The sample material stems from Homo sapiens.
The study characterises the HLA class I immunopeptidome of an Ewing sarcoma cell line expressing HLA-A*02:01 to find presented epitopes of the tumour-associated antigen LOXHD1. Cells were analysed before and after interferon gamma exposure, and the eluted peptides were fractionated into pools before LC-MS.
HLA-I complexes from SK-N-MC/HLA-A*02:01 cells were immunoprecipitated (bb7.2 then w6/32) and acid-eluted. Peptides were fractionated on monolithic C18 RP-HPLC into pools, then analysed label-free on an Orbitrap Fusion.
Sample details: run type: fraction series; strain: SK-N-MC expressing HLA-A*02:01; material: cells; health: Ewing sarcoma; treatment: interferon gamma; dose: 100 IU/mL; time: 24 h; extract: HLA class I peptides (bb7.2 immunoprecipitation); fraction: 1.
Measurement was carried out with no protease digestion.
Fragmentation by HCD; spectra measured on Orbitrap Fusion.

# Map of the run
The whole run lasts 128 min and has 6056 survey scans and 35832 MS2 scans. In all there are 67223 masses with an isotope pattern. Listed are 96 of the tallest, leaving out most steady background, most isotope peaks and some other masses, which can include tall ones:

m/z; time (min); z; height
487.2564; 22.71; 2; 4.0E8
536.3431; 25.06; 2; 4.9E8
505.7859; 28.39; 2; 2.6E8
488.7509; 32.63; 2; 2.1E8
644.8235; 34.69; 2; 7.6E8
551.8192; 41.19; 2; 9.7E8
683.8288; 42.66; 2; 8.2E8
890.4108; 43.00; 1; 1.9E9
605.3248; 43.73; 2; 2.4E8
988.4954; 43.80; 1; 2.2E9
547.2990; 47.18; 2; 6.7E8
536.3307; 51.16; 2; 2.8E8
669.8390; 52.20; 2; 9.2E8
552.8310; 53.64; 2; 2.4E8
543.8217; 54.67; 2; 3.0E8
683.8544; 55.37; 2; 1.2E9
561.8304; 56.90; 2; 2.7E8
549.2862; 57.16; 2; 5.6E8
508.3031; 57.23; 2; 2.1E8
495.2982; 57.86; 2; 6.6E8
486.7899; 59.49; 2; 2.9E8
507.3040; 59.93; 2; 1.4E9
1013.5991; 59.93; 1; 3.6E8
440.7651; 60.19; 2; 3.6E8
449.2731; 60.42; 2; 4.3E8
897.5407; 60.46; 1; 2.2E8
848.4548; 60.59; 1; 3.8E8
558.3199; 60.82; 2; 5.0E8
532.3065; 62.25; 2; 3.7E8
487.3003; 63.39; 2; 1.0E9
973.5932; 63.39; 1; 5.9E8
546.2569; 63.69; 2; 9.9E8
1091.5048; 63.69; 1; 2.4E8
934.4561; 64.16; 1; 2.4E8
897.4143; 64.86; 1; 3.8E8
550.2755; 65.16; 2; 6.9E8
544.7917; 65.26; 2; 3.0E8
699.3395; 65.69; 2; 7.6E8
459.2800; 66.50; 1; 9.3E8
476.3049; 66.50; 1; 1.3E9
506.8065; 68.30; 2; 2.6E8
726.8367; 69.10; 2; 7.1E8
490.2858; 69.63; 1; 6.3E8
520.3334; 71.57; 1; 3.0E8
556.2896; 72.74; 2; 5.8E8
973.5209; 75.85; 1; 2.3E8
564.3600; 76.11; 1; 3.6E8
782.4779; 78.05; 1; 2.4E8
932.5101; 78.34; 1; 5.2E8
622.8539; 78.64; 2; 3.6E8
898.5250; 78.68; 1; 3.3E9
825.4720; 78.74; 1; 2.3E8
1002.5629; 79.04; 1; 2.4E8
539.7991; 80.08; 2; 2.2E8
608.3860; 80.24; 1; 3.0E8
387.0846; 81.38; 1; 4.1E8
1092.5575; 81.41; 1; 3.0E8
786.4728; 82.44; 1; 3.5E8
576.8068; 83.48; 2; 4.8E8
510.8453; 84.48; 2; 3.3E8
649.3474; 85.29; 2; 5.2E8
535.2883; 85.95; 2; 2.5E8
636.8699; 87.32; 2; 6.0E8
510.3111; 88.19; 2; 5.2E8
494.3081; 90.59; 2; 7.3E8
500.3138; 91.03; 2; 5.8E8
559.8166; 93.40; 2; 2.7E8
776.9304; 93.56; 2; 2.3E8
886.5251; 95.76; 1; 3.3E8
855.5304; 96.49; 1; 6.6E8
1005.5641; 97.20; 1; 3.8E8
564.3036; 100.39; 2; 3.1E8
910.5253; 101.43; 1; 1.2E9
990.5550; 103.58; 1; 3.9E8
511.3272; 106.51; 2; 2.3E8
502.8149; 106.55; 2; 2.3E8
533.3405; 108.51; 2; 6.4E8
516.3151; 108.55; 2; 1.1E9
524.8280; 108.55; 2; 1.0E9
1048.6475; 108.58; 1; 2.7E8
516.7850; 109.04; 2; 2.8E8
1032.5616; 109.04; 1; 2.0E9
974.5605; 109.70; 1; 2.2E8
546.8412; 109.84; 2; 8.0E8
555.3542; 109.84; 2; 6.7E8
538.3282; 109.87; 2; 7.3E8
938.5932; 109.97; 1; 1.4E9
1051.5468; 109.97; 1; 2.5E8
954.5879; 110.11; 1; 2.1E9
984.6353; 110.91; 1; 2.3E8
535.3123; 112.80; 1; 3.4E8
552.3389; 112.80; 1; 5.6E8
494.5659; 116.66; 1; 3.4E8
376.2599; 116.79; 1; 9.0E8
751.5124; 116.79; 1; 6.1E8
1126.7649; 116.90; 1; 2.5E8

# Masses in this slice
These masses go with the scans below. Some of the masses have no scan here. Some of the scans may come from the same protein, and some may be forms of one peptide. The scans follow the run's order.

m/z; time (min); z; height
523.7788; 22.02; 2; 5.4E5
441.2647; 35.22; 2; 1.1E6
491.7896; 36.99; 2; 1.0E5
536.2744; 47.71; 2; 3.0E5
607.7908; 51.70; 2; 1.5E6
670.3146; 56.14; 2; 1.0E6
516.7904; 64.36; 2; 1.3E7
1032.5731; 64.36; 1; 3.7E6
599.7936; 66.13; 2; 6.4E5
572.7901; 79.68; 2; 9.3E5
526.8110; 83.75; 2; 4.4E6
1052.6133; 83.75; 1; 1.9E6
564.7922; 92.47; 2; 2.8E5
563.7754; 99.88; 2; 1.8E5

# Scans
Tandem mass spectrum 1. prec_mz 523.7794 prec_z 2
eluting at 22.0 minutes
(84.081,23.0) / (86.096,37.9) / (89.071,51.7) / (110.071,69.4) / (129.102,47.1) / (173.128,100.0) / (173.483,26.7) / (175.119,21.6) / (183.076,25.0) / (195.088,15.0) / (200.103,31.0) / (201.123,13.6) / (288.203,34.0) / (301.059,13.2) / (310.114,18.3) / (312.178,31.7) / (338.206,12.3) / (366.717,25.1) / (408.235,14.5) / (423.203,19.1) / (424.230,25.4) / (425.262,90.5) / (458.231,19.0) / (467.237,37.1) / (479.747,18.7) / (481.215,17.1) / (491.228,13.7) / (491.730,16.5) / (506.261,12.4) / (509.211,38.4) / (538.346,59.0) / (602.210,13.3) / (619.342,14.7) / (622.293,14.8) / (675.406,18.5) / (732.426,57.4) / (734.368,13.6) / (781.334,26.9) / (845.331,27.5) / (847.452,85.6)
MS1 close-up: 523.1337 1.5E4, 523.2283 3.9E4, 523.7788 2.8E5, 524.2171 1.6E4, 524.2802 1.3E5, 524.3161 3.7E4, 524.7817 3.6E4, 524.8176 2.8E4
Fragment ions: 288.20: y2+ +RL, 425.26: y3+ +H, 538.35: y4+ +I, 675.41: y5+ +H, 338.21: y5++, 732.43: y6+ +G, 366.72: y6++, 847.45: y7+ +D, 424.23: y7++, 200.10: b2+ +AQ, 509.21: b5+ +DGH, 622.29: b6+ +I, 458.23: b8++ +HR, 408.24: y3-NH3+, 479.75: y8-NH3++, 183.08: b2-NH3+, 481.22: a5+, 195.09: int(GH), 310.11: int(DGH), 86.10: L/I immonium, 110.07: H immonium
Candidate: AQDGHIHRL
Match probability: 99%

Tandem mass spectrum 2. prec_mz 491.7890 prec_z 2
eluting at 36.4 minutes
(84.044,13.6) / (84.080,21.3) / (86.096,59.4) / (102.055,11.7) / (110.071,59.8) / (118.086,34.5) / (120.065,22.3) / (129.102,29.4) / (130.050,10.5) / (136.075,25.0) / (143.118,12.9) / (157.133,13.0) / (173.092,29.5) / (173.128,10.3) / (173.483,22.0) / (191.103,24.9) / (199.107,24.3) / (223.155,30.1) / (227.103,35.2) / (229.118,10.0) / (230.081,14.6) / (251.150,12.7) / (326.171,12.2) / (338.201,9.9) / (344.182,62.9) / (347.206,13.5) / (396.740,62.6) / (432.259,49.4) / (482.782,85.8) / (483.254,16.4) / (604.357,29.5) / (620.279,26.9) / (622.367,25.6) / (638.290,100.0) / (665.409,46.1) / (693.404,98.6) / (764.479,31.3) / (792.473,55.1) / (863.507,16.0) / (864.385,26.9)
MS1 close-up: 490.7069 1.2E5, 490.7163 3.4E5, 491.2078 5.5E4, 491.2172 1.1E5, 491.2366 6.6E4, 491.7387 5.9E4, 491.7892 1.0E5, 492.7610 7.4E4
Fragment ions: 120.07: y1+ +T, 191.10: y2+ +A, 622.37: b6+, 693.40: b7+ +A, 347.21: b7++, 792.47: b8+ +V, 396.74: b8++, 863.51: b9+ +A, 432.26: b9++, 102.06: y1-H2O+, 173.09: y2-H2O+, 604.36: b6-H2O+, 338.20: b7-H2O++, 665.41: a7+, 764.48: a8+, 482.78: precursor-H2O++, 86.10: L/I immonium
Candidate: RLPPASAVAT
Match probability: 90%

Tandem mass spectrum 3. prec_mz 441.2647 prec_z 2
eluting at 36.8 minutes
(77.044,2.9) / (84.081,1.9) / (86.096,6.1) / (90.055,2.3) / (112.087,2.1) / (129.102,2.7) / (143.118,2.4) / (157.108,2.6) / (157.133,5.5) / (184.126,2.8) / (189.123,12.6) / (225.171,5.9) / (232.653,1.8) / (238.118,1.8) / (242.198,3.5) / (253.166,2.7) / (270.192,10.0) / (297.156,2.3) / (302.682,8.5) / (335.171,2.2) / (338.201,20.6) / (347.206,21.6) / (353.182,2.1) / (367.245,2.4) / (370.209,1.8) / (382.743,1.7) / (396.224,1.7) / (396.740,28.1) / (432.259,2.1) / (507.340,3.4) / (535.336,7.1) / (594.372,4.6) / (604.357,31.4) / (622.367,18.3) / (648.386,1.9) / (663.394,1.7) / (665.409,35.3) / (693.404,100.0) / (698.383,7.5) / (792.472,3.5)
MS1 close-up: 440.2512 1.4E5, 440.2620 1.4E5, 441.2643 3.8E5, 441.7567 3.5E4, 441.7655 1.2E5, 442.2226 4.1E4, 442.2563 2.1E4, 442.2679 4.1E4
Compared with scan 2, this peptide measures about 101.05 Da lighter. Shared peaks include scan 2's b6+, b7+, b7++, b8+ and b8++. Moved by the same mass: that scan's y2+ to 90.06 (y1+ here).
Fragment ions: 90.06: y1+ +A, 189.12: y2+ +V, 270.19: b2+ +RL, 367.25: b3+ +P, 232.65: b4++ +P, 535.34: b5+ +A, 622.37: b6+ +S, 693.40: b7+ +A, 347.21: b7++, 792.47: b8+ +V, 396.74: b8++, 253.17: b2-NH3+, 604.36: b6-H2O+, 302.68: b6-H2O++, 338.20: b7-H2O++, 242.20: a2+, 507.34: a5+, 594.37: a6+, 665.41: a7+, 432.26: precursor-H2O++, 353.18: int(PPAS), 86.10: L/I immonium, 112.09: R-NH3 immonium
Candidate: RLPPASAVA
Match probability: 99%

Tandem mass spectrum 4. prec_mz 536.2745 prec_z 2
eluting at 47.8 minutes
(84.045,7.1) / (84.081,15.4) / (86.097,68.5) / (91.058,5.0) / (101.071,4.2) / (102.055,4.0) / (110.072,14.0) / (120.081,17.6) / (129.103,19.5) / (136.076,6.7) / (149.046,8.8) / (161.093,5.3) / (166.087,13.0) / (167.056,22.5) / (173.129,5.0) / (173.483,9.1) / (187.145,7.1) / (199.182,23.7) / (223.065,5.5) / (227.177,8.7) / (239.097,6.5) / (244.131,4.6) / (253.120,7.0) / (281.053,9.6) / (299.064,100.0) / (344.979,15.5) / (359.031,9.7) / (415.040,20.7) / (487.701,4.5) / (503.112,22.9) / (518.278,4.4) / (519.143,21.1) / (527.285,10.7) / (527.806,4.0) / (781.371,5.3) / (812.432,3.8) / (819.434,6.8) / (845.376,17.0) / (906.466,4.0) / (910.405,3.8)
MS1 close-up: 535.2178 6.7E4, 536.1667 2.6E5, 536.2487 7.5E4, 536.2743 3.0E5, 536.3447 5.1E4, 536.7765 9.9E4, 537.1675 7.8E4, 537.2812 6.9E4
Fragment ions: 166.09: y1+ +F, 253.12: y2+ +S, 845.38: y7+, 227.18: b2+ +LL, 819.43: b7+, 906.47: b8+ +S, 199.18: a2+, 84.08: K-NH3 immonium, 86.10: L/I immonium, 120.08: F immonium
Candidate: LLDKM[+15.9949]TTSF
Match probability: 50%
Close rivals: LLKDSDFSF (15%)
More than one peptide fits the precursor and some of the fragments.

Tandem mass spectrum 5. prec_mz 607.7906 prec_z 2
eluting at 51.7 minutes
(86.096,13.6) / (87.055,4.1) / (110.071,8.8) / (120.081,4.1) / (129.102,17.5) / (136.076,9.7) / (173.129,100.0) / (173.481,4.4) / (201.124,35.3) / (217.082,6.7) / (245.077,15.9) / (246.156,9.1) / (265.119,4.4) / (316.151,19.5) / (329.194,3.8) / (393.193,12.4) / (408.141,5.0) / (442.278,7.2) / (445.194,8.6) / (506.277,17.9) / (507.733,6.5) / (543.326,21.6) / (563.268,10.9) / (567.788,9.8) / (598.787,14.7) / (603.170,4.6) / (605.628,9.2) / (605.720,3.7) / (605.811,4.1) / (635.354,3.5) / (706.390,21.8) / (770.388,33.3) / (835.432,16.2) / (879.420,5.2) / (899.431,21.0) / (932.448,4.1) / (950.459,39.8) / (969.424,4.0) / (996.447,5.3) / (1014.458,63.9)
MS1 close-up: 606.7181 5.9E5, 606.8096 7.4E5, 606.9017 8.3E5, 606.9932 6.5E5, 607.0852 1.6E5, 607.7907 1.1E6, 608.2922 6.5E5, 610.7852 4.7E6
Fragment ions: 246.16: y2+ +RA, 393.19: y3+ +M[+15.9949], 506.28: y4+ +L, 770.39: y6+ +YT, 899.43: y7+ +E, 1014.46: y8+ +D, 507.73: y8++, 201.12: b2+ +SL, 316.15: b3+ +D, 445.19: b4+ +E, 969.42: b8+, 563.27: b9++ +R, 329.19: y3-CH4SO+, 442.28: y4-CH4SO+, 543.33: y5-CH4SO+, 706.39: y6-CH4SO+, 835.43: y7-CH4SO+, 950.46: y8-CH4SO+, 996.45: y8-H2O+, 173.13: a2+, 598.79: precursor-H2O++, 217.08: int(DE-CO), 245.08: int(DE), 265.12: int(YT), 408.14: int(DEY), 86.10: L/I immonium, 136.08: Y immonium
Candidate: SLDEYTLM[+15.9949]RA
Match probability: 99%

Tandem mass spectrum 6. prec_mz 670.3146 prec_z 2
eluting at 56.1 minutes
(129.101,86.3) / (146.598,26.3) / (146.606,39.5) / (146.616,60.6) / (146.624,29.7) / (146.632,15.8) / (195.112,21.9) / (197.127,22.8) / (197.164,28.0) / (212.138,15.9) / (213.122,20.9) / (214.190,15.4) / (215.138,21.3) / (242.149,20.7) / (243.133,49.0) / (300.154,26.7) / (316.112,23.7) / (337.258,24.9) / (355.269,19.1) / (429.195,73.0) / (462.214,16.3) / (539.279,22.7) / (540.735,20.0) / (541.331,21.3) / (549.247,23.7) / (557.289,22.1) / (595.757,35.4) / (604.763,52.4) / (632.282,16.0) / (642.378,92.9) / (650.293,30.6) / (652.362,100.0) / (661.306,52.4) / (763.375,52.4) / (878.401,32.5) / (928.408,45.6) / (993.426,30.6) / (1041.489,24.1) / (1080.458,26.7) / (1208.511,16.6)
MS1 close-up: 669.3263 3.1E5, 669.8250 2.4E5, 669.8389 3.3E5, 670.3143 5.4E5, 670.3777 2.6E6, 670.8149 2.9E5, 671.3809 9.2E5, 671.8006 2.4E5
Fragment ions: 462.21: b3+ +KM[+15.9949]W, 549.25: b4+ +S, 650.29: b5+ +T, 763.38: b6+ +I, 878.40: b7+ +D, 993.43: b8+ +D, 1080.46: b9+ +S, 540.74: b9++, 1208.51: b10+ +Q, 604.76: b10++, 242.15: y2-H2O+, 243.13: y2-NH3+, 212.14: b2-CH4SO+, 632.28: b5-H2O+, 595.76: b10-H2O++, 661.31: precursor-H2O++
Candidate: KM[+15.9949]WSTIDDSQI
Match probability: 99%

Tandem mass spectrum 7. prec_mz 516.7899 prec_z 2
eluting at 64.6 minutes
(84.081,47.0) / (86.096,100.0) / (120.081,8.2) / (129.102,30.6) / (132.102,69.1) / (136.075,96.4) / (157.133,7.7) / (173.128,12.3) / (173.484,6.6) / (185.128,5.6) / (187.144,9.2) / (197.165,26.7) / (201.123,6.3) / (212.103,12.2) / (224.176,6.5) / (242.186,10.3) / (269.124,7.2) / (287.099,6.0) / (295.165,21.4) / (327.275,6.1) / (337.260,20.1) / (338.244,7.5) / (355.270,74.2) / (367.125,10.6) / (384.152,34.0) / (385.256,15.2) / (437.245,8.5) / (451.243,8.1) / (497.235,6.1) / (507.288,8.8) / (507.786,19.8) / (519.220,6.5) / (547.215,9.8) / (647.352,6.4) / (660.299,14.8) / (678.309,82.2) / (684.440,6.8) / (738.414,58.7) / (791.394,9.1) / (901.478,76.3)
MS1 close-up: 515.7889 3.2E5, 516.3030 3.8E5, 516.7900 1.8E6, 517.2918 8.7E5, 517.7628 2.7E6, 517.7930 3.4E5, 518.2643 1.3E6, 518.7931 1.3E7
Fragment ions: 132.10: y1+ +L, 295.17: y2+ +Y, 678.31: y6+, 791.39: y7+ +L, 242.19: b2+ +KL, 355.27: b3+ +L, 738.41: b7+, 901.48: b8+ +Y, 451.24: b8++, 660.30: y6-H2O+, 224.18: b2-H2O+, 337.26: b3-H2O+, 338.24: b3-NH3+, 327.28: a3+, 507.79: precursor-H2O++, 212.10: int(PN), 269.12: int(PNG), 287.10: int(NGD), 384.15: int(PNGD), 547.22: int(PNGDY), 84.08: K-NH3 immonium, 86.10: L/I immonium, 136.08: Y immonium
Candidate: KLLPNGDYL
Match probability: 99%

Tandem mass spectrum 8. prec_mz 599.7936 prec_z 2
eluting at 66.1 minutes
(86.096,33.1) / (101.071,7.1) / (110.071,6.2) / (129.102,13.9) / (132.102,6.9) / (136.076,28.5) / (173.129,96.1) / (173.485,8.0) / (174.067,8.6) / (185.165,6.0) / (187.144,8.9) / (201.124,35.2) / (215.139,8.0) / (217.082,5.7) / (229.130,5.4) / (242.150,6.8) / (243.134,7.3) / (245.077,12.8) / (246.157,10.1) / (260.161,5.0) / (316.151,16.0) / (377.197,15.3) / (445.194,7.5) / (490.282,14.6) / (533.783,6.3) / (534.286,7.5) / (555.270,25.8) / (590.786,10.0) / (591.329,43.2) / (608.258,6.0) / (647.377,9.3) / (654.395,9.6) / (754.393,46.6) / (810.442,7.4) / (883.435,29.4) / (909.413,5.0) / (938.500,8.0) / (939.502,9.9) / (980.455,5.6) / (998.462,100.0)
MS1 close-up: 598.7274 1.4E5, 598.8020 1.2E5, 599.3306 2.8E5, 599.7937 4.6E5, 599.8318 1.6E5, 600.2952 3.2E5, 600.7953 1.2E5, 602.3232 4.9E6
Against scan 5, the neutral mass is about 15.99 Da lighter. Shared peaks include that scan's b2+, b3+, b4+ and y2+. Moved by the same mass, divided by the ion's charge: scan 5's b9++ to 555.27, y3+ to 377.20, y4+ to 490.28, y6+ to 754.39, y7+ to 883.44.
Fragment ions: 246.16: y2+ +RA, 377.20: y3+ +M, 490.28: y4+ +L, 591.33: y5+ +T, 754.39: y6+ +Y, 883.44: y7+ +E, 998.46: y8+ +D, 201.12: b2+ +SL, 316.15: b3+ +D, 445.19: b4+ +E, 608.26: b5+ +Y, 555.27: b9++, 229.13: y2-NH3+, 980.46: y8-H2O+, 173.13: a2+, 590.79: precursor-H2O++, 187.14: int(TL-CO), 215.14: int(TL), 217.08: int(DE-CO), 245.08: int(DE), 86.10: L/I immonium, 136.08: Y immonium
Candidate: SLDEYTLMRA
Match probability: 99%

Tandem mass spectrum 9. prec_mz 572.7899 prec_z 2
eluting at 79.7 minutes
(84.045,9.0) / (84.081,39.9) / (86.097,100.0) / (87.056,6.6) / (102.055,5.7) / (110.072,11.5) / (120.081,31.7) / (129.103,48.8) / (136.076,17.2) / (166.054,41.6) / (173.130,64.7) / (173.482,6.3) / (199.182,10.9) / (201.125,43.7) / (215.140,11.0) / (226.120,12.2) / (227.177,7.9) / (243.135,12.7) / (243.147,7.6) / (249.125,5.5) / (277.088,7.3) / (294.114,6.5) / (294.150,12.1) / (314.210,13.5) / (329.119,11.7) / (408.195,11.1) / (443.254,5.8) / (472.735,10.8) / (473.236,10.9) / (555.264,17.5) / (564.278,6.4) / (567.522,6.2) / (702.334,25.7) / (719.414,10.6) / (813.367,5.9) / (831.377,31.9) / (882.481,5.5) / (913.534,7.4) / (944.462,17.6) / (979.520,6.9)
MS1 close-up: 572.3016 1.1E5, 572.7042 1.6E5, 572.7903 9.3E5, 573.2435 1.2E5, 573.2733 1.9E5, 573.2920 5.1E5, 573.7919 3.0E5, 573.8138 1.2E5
Fragment ions: 166.05: y1+ +M[+15.9949], 294.15: y2+ +K, 408.20: y3+ +N, 555.26: y4+ +F, 702.33: y5+ +F, 831.38: y6+ +E, 944.46: y7+ +I, 472.74: y7++, 201.13: b2+ +SL, 314.21: b3+ +I, 443.25: b4+ +E, 813.37: y6-H2O+, 173.13: a2+, 564.28: precursor-NH3++, 199.18: int(LI-CO), 215.14: int(IE-CO), 227.18: int(LI), 243.14: int(IE), 243.15: int(NK), 84.05: E-H2O immonium, 84.08: K-NH3 immonium, 86.10: L/I immonium, 87.06: N immonium, 102.06: E immonium, 120.08: F immonium, 473.24: y7++ 13C
Candidate: SLIEFFNKM[+15.9949]
Match probability: 99%

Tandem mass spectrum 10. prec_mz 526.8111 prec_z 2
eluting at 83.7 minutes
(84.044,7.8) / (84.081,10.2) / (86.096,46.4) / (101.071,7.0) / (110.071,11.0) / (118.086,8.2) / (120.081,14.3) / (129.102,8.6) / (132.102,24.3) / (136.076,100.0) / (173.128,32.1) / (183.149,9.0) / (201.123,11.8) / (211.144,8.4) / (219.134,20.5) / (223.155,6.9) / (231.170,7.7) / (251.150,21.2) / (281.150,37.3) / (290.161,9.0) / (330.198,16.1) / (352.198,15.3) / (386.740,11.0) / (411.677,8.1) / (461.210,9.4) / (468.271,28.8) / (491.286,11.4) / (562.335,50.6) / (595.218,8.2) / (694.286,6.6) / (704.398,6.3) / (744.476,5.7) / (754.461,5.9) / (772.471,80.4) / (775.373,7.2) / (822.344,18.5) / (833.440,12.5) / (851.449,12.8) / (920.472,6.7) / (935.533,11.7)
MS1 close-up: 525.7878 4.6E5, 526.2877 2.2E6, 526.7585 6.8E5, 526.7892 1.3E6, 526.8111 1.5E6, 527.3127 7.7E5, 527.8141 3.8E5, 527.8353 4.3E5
Fragment ions: 118.09: y1+ +V, 281.15: y2+ +Y, 491.29: y4+ +PL, 251.15: b2+ +HL, 352.20: b3+ +T, 562.34: b5+ +PL, 330.20: b6++ +P, 772.47: b7+ +L, 386.74: b7++, 935.53: b8+ +Y, 468.27: b8++, 754.46: b7-H2O+, 223.16: a2+, 744.48: a7+, 183.15: int(PL-CO), 211.14: int(PL), 86.10: L/I immonium, 110.07: H immonium, 136.08: Y immonium
Candidate: HLTPLPLYV
Match probability: 99%
Further peaks fit a co-eluting peptide: SLDKFIESI (2+), giving 132.10: y1+, 201.12: b2+, 219.13: y2+, 704.40: b6+, 833.44: b7+, 851.45: y7+, 920.47: b8+

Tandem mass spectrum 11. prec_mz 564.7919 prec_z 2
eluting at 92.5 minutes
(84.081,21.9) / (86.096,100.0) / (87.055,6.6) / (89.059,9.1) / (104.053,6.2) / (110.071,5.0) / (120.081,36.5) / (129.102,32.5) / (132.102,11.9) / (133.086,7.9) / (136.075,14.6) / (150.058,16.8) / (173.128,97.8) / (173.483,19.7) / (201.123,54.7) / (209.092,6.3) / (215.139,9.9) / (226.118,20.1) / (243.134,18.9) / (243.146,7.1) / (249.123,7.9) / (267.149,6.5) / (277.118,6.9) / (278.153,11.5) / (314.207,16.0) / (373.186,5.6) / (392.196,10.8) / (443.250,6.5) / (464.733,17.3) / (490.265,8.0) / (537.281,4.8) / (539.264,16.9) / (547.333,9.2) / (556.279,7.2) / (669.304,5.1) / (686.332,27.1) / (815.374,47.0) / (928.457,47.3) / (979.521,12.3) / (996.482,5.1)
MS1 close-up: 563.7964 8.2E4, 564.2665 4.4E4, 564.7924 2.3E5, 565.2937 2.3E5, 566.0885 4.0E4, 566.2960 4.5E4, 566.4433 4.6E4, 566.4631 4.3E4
Against scan 9, this peptide measures about 16.00 Da lighter. The peaks in common include that scan's b2+, b3+ and b4+. Shifted by that mass: that scan's y1+ to 150.06, y2+ to 278.15, y3+ to 392.20, y4+ to 539.26, y5+ to 686.33.
Fragment ions: 150.06: y1+ +M, 278.15: y2+ +K, 392.20: y3+ +N, 539.26: y4+ +F, 686.33: y5+ +F, 815.37: y6+ +E, 928.46: y7+ +I, 464.73: y7++, 201.12: b2+ +SL, 314.21: b3+ +I, 443.25: b4+ +E, 979.52: b8+, 490.27: b8++, 669.30: y5-NH3+, 173.13: a2+, 556.28: precursor-NH3++, 215.14: int(IE-CO), 243.13: int(IE), 243.15: int(NK), 249.12: int(EF-CO), 277.12: int(EF), 537.28: int(FFNK), 84.08: K-NH3 immonium, 86.10: L/I immonium, 87.06: N immonium, 104.05: M immonium, 120.08: F immonium
Candidate: SLIEFFNKM
Match probability: 99%

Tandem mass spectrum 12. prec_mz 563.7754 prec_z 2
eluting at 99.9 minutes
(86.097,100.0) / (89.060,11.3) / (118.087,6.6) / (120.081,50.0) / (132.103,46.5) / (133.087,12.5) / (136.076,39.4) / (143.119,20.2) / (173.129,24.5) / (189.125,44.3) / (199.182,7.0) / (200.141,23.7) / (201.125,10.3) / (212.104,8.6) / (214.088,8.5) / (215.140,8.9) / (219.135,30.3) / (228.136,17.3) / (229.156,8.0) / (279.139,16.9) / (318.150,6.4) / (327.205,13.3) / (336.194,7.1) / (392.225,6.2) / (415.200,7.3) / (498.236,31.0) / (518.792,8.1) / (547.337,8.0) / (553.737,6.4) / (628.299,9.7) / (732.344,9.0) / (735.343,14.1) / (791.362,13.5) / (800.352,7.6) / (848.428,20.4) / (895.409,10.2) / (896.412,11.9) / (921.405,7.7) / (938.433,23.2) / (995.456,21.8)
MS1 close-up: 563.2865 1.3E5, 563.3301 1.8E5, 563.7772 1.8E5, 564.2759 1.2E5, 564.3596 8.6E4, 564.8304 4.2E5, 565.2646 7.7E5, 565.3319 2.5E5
Fragment ions: 132.10: y1+ +L, 189.13: y2+ +G, 336.19: y3+ +F, 800.35: y7+, 228.14: b2+ +NL, 327.21: b3+ +V, 628.30: b6+ +EGD, 791.36: b7+ +Y, 938.43: b8+ +F, 995.46: b9+ +G, 921.41: b8-NH3+, 200.14: a2+, 86.10: L/I immonium, 120.08: F immonium, 136.08: Y immonium
Candidate: NLVEGDYFGL
Match probability: 99%

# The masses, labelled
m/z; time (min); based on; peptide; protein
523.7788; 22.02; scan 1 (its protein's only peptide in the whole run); AQDGHIHRL; OBSL1 (rests on one peptide)
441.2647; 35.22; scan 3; RLPPASAVA; IRS2
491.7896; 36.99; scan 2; RLPPASAVAT; IRS2
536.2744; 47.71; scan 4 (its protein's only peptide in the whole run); LLDKM[+15.9949]TTSF (only a guess); MRPL35, if the peptide is right (rests on one peptide)
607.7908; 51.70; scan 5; SLDEYTLM[+15.9949]RA; IRS2
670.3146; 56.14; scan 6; KM[+15.9949]WSTIDDSQI; ERCC3
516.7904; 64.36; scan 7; KLLPNGDYL; IRS2
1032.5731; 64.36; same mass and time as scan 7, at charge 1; KLLPNGDYL; IRS2
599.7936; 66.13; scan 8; SLDEYTLMRA; IRS2
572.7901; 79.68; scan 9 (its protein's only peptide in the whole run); SLIEFFNKM[+15.9949]; RBL2 (rests on one peptide)
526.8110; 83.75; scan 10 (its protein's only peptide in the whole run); HLTPLPLYV; POLE2 (rests on one peptide)
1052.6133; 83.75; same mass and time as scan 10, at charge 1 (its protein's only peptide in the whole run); HLTPLPLYV; POLE2 (rests on one peptide)
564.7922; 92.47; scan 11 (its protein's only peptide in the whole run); SLIEFFNKM; RBL2 (rests on one peptide)
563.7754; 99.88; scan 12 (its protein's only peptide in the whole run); NLVEGDYFGL; FARP1 (rests on one peptide)

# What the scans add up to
- Scans 2, 3, 5, 7 and 8: 4 peptides of Insulin receptor substrate 2 (IRS2, Q9Y4H2). These scans cover residues 594-603, 759-767 and 1043-1052 of its 1338 residues.